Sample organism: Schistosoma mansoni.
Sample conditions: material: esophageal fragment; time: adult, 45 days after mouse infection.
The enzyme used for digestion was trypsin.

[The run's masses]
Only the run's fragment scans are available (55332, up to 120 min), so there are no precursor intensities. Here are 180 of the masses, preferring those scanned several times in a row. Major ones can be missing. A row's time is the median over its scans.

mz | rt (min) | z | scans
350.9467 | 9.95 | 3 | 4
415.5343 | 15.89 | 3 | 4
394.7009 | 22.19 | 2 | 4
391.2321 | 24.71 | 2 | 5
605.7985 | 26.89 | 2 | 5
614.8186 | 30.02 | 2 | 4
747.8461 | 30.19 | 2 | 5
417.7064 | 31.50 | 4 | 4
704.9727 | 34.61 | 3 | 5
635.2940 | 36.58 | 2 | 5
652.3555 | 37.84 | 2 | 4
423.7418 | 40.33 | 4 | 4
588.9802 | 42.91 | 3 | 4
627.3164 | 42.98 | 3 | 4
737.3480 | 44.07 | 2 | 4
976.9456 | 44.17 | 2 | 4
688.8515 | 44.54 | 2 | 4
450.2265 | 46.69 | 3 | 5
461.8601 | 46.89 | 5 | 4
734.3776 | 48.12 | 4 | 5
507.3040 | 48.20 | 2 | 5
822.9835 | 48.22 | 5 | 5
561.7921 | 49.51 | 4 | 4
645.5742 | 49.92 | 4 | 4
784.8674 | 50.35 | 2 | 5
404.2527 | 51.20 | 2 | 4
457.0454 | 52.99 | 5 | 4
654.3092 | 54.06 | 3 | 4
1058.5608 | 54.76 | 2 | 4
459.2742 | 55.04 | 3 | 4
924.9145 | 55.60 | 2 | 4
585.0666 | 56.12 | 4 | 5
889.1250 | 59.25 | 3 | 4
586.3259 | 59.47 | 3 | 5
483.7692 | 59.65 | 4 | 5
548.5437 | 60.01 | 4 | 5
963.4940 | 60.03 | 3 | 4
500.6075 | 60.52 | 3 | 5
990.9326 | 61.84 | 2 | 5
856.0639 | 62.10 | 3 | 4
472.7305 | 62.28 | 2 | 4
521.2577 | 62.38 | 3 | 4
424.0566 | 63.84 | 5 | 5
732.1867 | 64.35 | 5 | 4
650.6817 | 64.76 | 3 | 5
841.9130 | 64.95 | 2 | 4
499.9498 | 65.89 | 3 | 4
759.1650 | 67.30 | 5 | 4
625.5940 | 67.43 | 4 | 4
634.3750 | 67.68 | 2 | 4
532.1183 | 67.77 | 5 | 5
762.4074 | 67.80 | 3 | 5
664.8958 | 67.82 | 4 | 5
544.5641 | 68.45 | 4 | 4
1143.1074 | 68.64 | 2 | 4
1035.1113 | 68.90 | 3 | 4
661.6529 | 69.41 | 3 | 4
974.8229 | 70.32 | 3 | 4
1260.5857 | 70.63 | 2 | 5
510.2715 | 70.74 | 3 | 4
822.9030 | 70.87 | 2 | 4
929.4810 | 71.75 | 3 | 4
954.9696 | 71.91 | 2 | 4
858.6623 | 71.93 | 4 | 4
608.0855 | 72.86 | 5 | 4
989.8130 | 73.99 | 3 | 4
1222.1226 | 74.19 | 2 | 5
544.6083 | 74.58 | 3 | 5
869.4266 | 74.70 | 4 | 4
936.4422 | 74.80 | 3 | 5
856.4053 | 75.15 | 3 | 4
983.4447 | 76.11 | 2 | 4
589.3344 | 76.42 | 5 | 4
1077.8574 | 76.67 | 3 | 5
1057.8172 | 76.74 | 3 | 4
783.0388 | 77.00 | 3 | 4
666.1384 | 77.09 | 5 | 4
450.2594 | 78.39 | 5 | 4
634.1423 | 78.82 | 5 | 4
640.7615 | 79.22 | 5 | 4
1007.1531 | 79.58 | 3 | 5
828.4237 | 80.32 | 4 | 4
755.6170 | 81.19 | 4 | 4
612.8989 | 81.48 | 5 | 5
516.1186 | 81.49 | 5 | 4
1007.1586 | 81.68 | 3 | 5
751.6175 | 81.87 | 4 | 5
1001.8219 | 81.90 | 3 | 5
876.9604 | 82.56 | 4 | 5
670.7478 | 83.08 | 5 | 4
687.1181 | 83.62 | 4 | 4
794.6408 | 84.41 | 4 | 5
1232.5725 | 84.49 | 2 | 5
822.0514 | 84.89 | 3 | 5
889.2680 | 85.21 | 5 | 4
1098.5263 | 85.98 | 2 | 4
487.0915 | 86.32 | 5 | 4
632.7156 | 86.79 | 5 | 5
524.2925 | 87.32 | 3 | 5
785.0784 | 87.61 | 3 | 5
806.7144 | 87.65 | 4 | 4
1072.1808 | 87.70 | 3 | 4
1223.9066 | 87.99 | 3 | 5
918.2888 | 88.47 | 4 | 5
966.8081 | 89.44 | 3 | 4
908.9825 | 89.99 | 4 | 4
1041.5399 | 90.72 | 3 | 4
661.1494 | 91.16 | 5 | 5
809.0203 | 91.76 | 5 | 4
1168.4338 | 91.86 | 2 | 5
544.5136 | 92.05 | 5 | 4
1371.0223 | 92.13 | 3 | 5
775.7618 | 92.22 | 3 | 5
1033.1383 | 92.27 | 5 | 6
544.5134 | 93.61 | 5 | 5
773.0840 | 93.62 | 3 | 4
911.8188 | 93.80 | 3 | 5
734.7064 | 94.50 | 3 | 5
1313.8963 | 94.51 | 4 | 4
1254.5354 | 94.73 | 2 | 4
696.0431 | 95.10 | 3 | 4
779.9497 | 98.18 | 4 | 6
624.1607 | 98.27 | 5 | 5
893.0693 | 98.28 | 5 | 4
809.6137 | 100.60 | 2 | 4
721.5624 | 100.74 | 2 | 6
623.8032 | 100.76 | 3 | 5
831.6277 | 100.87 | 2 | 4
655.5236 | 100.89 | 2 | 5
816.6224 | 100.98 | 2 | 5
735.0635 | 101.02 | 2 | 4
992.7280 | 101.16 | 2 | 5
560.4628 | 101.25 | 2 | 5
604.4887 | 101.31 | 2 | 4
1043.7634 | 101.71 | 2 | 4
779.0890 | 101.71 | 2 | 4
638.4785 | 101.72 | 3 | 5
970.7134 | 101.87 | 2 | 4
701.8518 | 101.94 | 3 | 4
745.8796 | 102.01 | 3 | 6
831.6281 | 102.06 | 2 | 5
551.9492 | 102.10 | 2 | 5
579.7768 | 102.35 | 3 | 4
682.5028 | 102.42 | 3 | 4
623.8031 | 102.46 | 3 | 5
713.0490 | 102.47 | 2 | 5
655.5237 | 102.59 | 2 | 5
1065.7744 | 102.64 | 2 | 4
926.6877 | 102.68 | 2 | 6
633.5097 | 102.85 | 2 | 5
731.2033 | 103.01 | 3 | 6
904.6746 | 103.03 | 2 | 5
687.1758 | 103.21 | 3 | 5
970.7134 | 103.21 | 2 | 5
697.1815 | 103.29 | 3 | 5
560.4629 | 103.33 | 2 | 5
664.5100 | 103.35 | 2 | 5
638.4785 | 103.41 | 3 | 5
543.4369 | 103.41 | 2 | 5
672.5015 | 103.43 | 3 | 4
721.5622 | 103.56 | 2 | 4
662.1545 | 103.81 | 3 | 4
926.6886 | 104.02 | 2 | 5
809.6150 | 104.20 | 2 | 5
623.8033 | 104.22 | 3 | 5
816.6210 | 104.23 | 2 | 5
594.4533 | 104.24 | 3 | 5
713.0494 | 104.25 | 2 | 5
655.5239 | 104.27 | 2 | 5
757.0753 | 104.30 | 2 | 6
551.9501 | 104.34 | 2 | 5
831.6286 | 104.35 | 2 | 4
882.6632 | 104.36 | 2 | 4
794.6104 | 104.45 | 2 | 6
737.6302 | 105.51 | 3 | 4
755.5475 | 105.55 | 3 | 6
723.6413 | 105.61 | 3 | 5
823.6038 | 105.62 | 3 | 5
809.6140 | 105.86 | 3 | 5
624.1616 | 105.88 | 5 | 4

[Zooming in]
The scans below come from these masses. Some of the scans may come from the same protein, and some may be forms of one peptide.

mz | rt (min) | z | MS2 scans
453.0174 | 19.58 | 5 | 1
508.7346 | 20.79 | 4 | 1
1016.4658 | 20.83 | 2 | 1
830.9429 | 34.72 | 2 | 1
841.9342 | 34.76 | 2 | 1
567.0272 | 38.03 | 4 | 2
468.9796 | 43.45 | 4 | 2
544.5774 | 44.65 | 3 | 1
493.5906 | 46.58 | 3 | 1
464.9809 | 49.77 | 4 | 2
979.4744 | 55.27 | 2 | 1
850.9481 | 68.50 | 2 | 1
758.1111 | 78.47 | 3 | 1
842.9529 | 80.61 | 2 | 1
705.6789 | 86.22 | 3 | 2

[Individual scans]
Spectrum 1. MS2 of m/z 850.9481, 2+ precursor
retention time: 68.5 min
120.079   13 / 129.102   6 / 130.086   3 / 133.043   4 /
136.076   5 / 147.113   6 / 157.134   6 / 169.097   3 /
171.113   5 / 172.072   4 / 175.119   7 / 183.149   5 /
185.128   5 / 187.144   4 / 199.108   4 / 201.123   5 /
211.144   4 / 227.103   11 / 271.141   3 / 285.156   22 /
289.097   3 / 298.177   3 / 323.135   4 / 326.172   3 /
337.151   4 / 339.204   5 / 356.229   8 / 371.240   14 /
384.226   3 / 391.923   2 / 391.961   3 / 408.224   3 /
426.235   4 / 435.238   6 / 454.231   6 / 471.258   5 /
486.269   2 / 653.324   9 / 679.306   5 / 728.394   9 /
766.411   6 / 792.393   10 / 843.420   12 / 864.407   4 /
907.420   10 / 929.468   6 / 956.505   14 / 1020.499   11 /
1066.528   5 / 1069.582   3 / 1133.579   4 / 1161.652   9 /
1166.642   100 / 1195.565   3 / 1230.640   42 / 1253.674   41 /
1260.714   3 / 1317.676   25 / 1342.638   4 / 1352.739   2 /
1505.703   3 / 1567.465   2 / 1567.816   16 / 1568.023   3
Ranked matches:
  LGNVSPLLDIEDLM(ox)R	0.99
Ions assigned: 1166.642: y10-CH4SO; 1230.640: y10; 1253.674: y11-CH4SO; 1317.676: y11; 285.156: b3; 956.505: y8-CH4SO; 371.240: y3-CH4SO; 843.420: y7-CH4SO; 1020.499: y8; 907.420: y7; 792.393: y6; 728.394: y6-CH4SO; 356.229: a4; 175.119: y1; 435.238: y3; 454.231: b5-NH3; 471.258: b5; 171.113: b2; 679.306: y5; 1133.579: y9; 271.141: internal-GNV; 384.226: b4; 298.177: internal-SPL; 486.269: y4-CH4SO; 1352.739: y12-CH4SO

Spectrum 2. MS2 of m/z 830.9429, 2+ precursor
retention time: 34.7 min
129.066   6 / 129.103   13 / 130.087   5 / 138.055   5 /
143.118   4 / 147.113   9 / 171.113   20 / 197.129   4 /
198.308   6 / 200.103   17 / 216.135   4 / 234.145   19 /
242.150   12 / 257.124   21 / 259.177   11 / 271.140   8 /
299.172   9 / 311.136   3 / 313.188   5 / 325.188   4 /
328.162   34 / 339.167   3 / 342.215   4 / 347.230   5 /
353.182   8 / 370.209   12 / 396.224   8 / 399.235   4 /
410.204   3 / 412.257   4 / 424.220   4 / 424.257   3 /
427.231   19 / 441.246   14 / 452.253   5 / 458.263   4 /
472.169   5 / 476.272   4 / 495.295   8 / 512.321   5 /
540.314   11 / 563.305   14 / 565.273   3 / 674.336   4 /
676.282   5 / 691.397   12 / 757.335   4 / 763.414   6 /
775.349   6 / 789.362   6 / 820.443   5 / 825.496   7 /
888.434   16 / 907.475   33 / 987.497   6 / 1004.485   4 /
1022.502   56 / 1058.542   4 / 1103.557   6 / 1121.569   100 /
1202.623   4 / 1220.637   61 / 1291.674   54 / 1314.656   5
Ranked matches:
  IGAQAVVDSEKSEISK	0.99
Ions assigned: 1121.569: y10; 1220.637: y11; 1022.502: y9; 1291.674: y12; 328.162: internal-GAQA; 907.475: y8; 257.124: internal-GAQ; 171.113: b2; 234.145: y2; 200.103: internal-AQ; 563.305: y5; 441.246: b5; 129.103: y1-H2O; 370.209: b4; 242.150: b3; 691.397: y6; 540.314: b6; 299.172: internal-QAV; 147.113: y1; 353.182: b4-NH3; 271.140: internal-AQA; 1103.557: y10-H2O; 129.066: internal-GA; 1314.656: b13; 820.443: y7; 347.230: y3; 512.321: a6; 130.087: y1-NH3; 458.263: y4-H2O; 424.220: b5-NH3; 1004.485: y9-H2O; 342.215: a4; 476.272: y4; 1202.623: y11-H2O; 216.135: y2-H2O; 143.118: a2

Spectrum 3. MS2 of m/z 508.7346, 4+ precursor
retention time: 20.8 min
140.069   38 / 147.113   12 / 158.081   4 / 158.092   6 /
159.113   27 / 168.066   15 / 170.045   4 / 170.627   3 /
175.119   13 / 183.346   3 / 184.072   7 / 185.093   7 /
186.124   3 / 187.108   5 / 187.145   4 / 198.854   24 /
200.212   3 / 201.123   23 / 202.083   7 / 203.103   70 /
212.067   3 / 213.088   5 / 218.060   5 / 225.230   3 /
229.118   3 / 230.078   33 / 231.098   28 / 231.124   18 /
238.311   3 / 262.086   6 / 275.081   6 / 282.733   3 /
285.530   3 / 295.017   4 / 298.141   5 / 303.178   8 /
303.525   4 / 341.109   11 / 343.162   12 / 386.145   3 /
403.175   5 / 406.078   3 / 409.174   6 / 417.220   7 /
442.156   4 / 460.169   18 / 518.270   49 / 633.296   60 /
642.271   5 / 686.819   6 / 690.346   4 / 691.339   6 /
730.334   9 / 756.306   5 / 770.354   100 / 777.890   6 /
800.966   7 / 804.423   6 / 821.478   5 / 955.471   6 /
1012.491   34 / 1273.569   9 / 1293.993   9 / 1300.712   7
Ranked matches:
  TENDISVTC(cam)GGKHDTNAGR	0.99
Ions assigned: 770.354: y7; 203.103: a2; 633.296: y6; 518.270: y5; 1012.491: y10; 230.078: internal-ND; 231.098: b2; 159.113: internal-SV-CO; 201.123: internal-IS; 460.169: b4; 175.119: y1; 343.162: internal-NDI; 1273.569: y12; 730.334: y14++; 303.178: y3; 202.083: internal-ND-CO; 417.220: y4; 158.092: y1-NH3; 955.471: y9; 275.081: internal-C(cam)GG; 686.819: y13++; 262.086: internal-TC(cam); 218.060: internal-C(cam)G; 642.271: b6-H2O; 187.108: internal-SV; 403.175: internal-C(cam)GGK; 213.088: b2-H2O; 442.156: b4-H2O; 229.118: internal-DI; 186.124: internal-GK

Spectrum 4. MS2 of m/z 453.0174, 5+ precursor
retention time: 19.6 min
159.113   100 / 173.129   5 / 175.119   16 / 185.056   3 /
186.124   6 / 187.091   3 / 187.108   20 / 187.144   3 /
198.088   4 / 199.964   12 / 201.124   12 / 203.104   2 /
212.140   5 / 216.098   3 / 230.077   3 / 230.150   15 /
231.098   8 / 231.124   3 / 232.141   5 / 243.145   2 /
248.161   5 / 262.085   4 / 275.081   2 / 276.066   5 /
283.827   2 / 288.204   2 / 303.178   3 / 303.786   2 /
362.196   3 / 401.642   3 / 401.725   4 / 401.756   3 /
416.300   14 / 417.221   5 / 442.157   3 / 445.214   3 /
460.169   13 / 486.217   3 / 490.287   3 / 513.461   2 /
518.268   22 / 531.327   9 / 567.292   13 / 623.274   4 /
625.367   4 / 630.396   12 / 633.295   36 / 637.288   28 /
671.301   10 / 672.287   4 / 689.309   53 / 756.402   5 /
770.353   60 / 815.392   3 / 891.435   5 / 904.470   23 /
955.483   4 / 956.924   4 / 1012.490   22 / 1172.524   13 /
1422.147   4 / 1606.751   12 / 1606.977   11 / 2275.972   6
Relative to scan 3, this peptide measures about 229.14 Da heavier. Recurring here: scan 3's y1, y3, y4, y5, y6, y7 and y10. Moved by the same mass: scan 3's b4 to 689.309 (b6 here).
Ranked matches:
  TKTENDISVTC(cam)GGKHDTNAGR	0.99
Ions assigned: 159.113: internal-SV-CO; 770.353: y7; 689.309: b6; 633.295: y6; 637.288: y12++; 518.268: y5; 1012.490: y10; 187.108: internal-SV; 175.119: y1; 230.150: b2; 460.169: internal-TEND; 1172.524: y11; 201.124: internal-IS; 671.301: b6-H2O; 231.098: internal-TE; 186.124: internal-GK; 212.140: b2-H2O; 417.221: y4; 173.129: internal-IS-CO; 232.141: y2; 262.085: internal-TC(cam); 672.287: b6-NH3; 198.088: internal-TN-H2O; 956.924: y18-H2O++; 303.178: y3; 445.214: b8++; 216.098: internal-TN; 230.077: internal-ND; 243.145: internal-GGK; 203.104: internal-TE-CO; 275.081: internal-C(cam)GG

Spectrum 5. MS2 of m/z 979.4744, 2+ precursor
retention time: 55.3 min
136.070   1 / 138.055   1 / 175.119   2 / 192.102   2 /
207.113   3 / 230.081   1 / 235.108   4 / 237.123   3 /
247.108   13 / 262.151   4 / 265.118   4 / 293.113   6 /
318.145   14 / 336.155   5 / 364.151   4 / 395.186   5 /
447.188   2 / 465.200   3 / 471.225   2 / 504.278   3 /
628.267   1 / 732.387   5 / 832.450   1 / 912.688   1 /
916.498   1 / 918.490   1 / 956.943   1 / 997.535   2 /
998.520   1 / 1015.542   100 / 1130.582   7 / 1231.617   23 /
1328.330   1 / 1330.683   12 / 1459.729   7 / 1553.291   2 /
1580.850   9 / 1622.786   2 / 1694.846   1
Ranked matches:
  YTAYEVTDPSVVELESR	0.99
Ions assigned: 1015.542: y9; 1231.617: y11; 318.145: b3-H2O; 247.108: b2-H2O; 1330.683: y12; 1459.729: y13; 293.113: internal-YE; 732.387: y6; 336.155: b3; 235.108: internal-AY; 364.151: internal-AYE; 262.151: y2; 265.118: b2; 504.278: y4; 237.123: a2; 465.200: internal-TAYE; 207.113: internal-AY-CO; 175.119: y1; 997.535: y9-H2O; 1622.786: y14; 998.520: y9-NH3; 918.490: y8; 628.267: b5

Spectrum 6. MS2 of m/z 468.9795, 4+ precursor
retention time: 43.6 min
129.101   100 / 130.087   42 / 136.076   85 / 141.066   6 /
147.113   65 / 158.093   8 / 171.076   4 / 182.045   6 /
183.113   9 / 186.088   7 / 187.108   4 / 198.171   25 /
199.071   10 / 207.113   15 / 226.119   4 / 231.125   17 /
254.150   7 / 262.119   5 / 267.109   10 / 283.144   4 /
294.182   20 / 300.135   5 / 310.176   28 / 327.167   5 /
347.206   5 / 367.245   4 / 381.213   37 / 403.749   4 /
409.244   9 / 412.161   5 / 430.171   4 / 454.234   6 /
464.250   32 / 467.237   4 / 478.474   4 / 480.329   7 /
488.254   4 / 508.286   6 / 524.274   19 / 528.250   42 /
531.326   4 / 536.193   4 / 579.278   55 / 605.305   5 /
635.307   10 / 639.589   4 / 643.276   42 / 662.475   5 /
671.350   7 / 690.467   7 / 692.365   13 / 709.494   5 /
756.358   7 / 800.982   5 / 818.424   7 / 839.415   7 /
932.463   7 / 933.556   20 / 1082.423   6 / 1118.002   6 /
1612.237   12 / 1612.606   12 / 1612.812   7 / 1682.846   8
Ranked matches:
  LKHEYFNANLDM(ox)SFK	0.99
Ions assigned: 129.101: y1-H2O; 136.076: immonium Y; 147.113: y1; 579.278: y5-CH4SO; 643.276: y5; 528.250: y4; 130.087: y1-NH3; 381.213: y3; 464.250: y4-CH4SO; 294.182: y2; 692.365: y6-CH4SO; 818.424: b6; 756.358: y6; 932.463: b7; 671.350: b5; 508.286: b4; 412.161: internal-HEY-H2O; 430.171: internal-HEY

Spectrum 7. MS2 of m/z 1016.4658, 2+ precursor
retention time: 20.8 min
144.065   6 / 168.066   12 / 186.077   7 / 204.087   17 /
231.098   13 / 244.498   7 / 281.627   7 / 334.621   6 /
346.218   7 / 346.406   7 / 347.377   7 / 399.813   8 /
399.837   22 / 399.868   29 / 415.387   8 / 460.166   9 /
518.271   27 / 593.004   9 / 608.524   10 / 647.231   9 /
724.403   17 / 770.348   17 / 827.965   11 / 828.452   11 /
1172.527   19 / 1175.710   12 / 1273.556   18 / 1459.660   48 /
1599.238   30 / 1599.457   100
Same neutral mass as scan 3, in a different charge state and at about the same time. The peaks in common include scan 3's b2, b4, y5, y7 and y12.
Ranked matches:
  TENDISVTC(cam)GGKHDTNAGR	0.90
Ions assigned: 1459.660: y14; 518.271: y5; 1172.527: y11; 1273.556: y12; 770.348: y7; 231.098: b2; 460.166: b4

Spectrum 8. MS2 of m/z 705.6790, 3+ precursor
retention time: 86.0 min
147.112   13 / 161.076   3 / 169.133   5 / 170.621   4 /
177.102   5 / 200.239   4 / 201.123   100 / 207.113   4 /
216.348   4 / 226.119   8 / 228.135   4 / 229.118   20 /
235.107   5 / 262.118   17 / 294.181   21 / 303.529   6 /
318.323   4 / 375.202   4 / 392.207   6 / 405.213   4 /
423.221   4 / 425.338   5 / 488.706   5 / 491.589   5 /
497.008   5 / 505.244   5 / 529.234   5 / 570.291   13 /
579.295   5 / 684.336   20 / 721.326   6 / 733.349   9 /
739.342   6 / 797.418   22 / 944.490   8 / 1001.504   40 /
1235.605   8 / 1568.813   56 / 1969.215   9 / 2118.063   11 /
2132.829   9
Ranked matches:
  DIFDKNFSFGFLNFEFK	0.99
Ions assigned: 201.123: a2; 1001.504: y8; 797.418: y6; 294.181: y2; 229.118: b2; 684.336: y5; 262.118: internal-NF; 570.291: y4; 147.112: y1; 733.349: b6; 1235.605: y10; 944.490: y7; 235.107: internal-FS; 423.221: y3; 375.202: internal-FLN; 207.113: internal-FS-CO; 405.213: y3-H2O; 228.135: internal-LN

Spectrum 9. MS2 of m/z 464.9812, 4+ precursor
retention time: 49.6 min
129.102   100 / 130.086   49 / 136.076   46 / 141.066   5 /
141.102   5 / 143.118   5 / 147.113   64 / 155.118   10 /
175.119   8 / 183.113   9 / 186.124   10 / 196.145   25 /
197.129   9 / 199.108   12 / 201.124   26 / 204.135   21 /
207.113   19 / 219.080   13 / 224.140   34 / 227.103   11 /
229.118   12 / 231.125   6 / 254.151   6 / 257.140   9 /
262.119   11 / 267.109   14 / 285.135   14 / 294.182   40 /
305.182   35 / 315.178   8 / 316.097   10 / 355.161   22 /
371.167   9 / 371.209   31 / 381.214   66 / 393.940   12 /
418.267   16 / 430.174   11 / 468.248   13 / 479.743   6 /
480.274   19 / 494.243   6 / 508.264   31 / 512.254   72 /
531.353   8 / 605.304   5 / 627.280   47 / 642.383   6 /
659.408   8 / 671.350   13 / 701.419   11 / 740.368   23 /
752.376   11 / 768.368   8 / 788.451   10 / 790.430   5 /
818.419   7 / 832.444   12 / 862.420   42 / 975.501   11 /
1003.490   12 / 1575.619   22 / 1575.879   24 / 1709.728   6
Against scan 6, this peptide measures about 15.99 Da lighter. The peaks in common include scan 6's b5, b6, y1, y2 and y3. Moved by the same mass: that scan's y4 to 512.254, y5 to 627.280, y6 to 740.368.
Ranked matches:
  LKHEYFNANLDMSFK	0.99
Ions assigned: 129.102: y1-H2O; 512.254: y4; 381.214: y3; 147.113: y1; 130.086: y1-NH3; 627.280: y5; 136.076: immonium Y; 294.182: y2; 740.368: y6; 671.350: b5; 430.174: internal-HEY; 818.419: b6; 494.243: y4-H2O; 790.430: a6

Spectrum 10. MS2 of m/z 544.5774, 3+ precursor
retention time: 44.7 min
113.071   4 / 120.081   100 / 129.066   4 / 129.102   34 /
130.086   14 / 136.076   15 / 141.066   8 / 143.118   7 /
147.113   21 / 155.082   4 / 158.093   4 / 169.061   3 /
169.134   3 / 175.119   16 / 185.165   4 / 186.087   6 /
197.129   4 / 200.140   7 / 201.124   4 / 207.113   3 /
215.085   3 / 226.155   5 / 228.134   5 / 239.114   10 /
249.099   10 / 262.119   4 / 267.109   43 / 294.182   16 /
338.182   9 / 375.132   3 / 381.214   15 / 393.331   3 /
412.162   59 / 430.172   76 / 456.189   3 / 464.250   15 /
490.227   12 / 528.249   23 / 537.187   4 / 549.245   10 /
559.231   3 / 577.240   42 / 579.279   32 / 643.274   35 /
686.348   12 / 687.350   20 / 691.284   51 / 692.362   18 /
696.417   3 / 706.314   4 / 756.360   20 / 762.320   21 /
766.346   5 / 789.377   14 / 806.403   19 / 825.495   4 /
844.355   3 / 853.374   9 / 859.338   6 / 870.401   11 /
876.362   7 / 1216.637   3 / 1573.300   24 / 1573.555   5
Relative to scan 6, the neutral mass is about 241.18 Da lighter. Shared peaks include that scan's y1, y2, y3, y4, y5 and y6. Shifted by that mass: that scan's b4 to 267.109 (b2 here), b5 to 430.172 (b3 here), b6 to 577.240 (b4 here), b7 to 691.284 (b5 here).
Ranked matches:
  HEYFNANLDM(ox)SFK	0.99
Ions assigned: 120.081: immonium F; 430.172: b3; 412.162: b3-H2O; 691.284: b5; 267.109: b2; 577.240: b4; 643.274: y5; 129.102: y1-H2O; 579.279: y5-CH4SO; 528.249: y4; 147.113: y1; 762.320: b6; 756.360: y6; 806.403: y7-CH4SO; 692.362: y6-CH4SO; 294.182: y2; 381.214: y3; 136.076: immonium Y; 464.250: y4-CH4SO; 130.086: y1-NH3; 870.401: y7; 239.114: a2; 549.245: a4; 249.099: b2-H2O; 853.374: y7-NH3; 876.362: b7; 200.140: internal-NL-CO; 186.087: internal-NA; 859.338: b7-NH3; 228.134: internal-NL; 262.119: internal-FN; 158.093: internal-NA-CO; 559.231: b4-H2O

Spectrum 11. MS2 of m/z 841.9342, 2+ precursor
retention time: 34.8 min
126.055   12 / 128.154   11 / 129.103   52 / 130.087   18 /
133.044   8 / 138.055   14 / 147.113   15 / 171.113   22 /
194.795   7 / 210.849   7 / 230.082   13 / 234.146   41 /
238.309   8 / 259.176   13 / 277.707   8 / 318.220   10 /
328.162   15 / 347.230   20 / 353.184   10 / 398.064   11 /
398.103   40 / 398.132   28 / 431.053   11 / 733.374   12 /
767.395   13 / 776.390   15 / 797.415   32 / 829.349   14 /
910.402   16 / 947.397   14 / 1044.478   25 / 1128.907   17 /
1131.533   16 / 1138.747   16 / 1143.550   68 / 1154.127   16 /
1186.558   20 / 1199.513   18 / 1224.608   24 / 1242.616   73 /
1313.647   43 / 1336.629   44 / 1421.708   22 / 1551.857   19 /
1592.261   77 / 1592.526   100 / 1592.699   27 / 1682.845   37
Against scan 2, the neutral mass is about 21.98 Da heavier. The peaks in common include scan 2's b2, y1, y2 and y3. Moved by the same mass: that scan's b13 to 1336.629, y9 to 1044.478, y10 to 1143.550, y11 to 1242.616, y12 to 1313.647.
Ranked matches:
  IGAQAVVDSEKSEISK with a sodium ion in place of a proton (+21.982 Da); the site is not settled	0.90
Ions assigned: 1242.616: y11; 1143.550: y10; 129.103: y1-H2O; 1336.629: b13; 1313.647: y12; 234.146: y2; 1682.845: precursor; 1044.478: y9; 1224.608: y11-H2O; 171.113: b2; 347.230: y3; 130.087: y1-NH3; 147.113: y1; 328.162: internal-GAQA; 776.390: b8; 353.184: b4-NH3

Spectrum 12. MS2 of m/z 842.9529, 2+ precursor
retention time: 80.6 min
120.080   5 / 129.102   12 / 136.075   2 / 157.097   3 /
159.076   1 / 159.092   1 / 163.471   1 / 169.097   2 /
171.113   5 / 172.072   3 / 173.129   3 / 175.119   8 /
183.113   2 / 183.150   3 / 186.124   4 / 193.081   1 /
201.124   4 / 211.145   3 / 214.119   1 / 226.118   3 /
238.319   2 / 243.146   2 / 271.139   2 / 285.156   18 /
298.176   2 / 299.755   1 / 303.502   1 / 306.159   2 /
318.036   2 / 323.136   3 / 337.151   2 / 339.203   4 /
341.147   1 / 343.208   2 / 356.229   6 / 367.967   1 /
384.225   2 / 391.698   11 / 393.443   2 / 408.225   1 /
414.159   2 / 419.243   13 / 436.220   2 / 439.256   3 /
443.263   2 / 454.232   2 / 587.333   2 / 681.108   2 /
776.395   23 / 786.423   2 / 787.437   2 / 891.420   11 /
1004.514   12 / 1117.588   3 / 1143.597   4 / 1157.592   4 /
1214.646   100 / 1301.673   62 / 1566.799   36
Relative to scan 1, the neutral mass is about 15.99 Da lighter. The peaks in common include scan 1's b2, b3, b4 and y1. Moved by the same mass: that scan's y3 to 419.243, y6 to 776.395, y7 to 891.420, y8 to 1004.514, y9 to 1117.588.
Ranked matches:
  LGNVSPLLDIEDLMR	0.99
Ions assigned: 1214.646: y10; 1301.673: y11; 776.395: y6; 285.156: b3; 419.243: y3; 1004.514: y8; 891.420: y7; 175.119: y1; 356.229: a4; 171.113: b2; 186.124: internal-NV-CO; 172.072: internal-GN; 439.256: internal-PLLD; 1117.588: y9; 211.145: internal-PL; 183.150: internal-PL-CO; 271.139: internal-GNV; 298.176: internal-SPL; 384.225: b4; 454.232: b5-NH3; 306.159: y2; 214.119: internal-NV

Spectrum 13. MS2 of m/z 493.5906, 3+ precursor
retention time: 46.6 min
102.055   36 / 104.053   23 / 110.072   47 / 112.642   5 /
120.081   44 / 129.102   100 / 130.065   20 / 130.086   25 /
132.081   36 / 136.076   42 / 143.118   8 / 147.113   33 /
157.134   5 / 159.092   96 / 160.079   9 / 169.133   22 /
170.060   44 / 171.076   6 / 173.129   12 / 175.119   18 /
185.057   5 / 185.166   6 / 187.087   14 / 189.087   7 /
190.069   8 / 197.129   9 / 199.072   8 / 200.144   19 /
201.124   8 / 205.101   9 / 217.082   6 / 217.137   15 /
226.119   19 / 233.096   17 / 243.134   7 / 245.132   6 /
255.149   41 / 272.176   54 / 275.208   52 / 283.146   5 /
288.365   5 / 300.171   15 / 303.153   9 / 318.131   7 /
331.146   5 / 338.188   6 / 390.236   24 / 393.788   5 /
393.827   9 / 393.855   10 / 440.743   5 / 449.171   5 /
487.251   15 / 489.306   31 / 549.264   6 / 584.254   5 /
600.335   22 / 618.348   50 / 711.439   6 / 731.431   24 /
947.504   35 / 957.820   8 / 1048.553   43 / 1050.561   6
Ranked matches:
  WLMTSEIEVDKK	0.99
Ions assigned: 129.102: y1-H2O; 159.092: immonium W; 272.176: a2; 275.208: y2; 618.348: y5; 1048.553: y9; 102.055: immonium E; 947.504: y8; 147.113: y1; 489.306: y4; 130.086: y1-NH3; 731.431: y6; 390.236: y3; 104.053: immonium M; 600.335: y5-H2O; 233.096: internal-MT; 300.171: b2; 217.137: internal-LM-CO; 205.101: internal-MT-CO; 199.072: internal-SE-H2O; 189.087: internal-TS; 318.131: internal-TSE; 243.134: internal-EI; 217.082: internal-SE; 171.076: internal-TS-H2O; 245.132: internal-LM; 449.171: internal-MTSE

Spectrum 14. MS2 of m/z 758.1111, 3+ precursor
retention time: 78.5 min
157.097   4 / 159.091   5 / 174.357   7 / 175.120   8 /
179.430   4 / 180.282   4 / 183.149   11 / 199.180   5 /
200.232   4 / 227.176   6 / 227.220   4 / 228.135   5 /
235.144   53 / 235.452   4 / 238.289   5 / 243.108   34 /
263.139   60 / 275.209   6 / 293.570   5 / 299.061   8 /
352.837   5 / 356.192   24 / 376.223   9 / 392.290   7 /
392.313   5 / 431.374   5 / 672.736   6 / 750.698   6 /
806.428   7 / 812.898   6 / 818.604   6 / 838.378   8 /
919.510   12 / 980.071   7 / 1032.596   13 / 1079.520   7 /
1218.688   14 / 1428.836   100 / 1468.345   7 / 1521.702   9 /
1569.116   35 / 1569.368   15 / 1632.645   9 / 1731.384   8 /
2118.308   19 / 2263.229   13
Ranked matches:
  VYLLNQLPISVLLDDTSIKK	0.90
Ions assigned: 1428.836: y13; 263.139: b2; 235.144: a2; 243.108: internal-NQ; 356.192: internal-LNQ; 1218.688: y11; 1032.596: y9; 919.510: y8; 376.223: b3; 806.428: y7; 275.209: y2; 227.176: internal-LL; 228.135: internal-LN; 199.180: internal-LL-CO

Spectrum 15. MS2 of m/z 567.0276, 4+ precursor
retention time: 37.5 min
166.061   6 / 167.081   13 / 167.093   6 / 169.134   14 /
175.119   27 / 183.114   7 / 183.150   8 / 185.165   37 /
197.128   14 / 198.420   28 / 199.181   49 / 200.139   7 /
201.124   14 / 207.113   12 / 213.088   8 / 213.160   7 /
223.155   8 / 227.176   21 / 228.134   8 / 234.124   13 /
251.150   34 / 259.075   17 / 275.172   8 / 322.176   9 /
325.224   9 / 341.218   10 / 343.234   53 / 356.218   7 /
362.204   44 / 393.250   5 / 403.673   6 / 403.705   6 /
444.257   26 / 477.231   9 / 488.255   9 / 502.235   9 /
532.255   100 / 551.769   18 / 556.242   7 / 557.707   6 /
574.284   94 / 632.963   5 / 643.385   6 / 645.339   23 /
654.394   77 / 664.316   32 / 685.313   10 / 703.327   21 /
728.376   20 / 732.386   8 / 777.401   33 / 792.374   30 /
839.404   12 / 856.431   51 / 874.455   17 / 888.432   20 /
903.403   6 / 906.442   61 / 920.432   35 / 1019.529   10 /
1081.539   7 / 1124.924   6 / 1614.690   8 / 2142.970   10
Ranked matches:
  LHEDLSH(cam)NVLVTM(ox)EPDSGAK	0.35
Ions assigned: 574.284: y6; 362.204: y4; 251.150: b2; 664.316: b17+++; 703.327: y7; 551.769: b9++; 201.124: y2-NH3; 685.313: y7-H2O; 502.235: b8++; 477.231: y5; 275.172: y3; 223.155: a2; 200.139: y2-H2O

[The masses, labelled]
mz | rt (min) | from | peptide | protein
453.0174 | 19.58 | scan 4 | TKTENDISVTC(cam)GGKHDTNAGR | Voltage-dependent anion-selective channel,putative (G4M1U8)
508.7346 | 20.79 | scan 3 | TENDISVTC(cam)GGKHDTNAGR | Voltage-dependent anion-selective channel,putative (G4M1U8)
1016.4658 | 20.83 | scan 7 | TENDISVTC(cam)GGKHDTNAGR | Voltage-dependent anion-selective channel,putative (G4M1U8)
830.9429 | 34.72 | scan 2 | IGAQAVVDSEKSEISK | Voltage-dependent anion-selective channel,putative (G4M1U8)
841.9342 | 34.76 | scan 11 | IGAQAVVDSEKSEISK with a sodium ion in place of a proton (+21.982 Da) (unlocalised) | Voltage-dependent anion-selective channel,putative (G4M1U8)
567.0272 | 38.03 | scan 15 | LHEDLSH(cam)NVLVTM(ox)EPDSGAK (only a guess) | Voltage-dependent anion-selective channel,putative (G4M1U8), if the peptide is right
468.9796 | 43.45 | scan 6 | LKHEYFNANLDM(ox)SFK | Voltage-dependent anion-selective channel,putative (G4M1U8)
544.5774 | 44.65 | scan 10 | HEYFNANLDM(ox)SFK | Voltage-dependent anion-selective channel,putative (G4M1U8)
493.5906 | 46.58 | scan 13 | WLMTSEIEVDKK | Voltage-dependent anion-selective channel,putative (G4M1U8)
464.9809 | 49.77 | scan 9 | LKHEYFNANLDMSFK | Voltage-dependent anion-selective channel,putative (G4M1U8)
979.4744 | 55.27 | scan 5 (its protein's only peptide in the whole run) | YTAYEVTDPSVVELESR | Fructose-2,6-bisphosphatase TIGAR (G4VRA6) (rests on one peptide)
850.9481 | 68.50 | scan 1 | LGNVSPLLDIEDLM(ox)R | Putative alpha-actinin (G4VB07)
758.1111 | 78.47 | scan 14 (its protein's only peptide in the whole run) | VYLLNQLPISVLLDDTSIKK | RING-type domain-containing protein (A0A5K4FF70) (rests on one peptide)
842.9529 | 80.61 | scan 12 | LGNVSPLLDIEDLMR | Putative alpha-actinin (G4VB07)
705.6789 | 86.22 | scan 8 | DIFDKNFSFGFLNFEFK | Voltage-dependent anion-selective channel,putative (G4M1U8)

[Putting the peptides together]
- Scans 2, 3, 4, 6, 7, 8, 9, 10, 11 and 13: 7 peptides of Voltage-dependent anion-selective channel,putative (G4M1U8). These scans cover residues 14-51, 76-87, 115-129 and 151-166 of its 282 residues. Scan 15 may belong here too.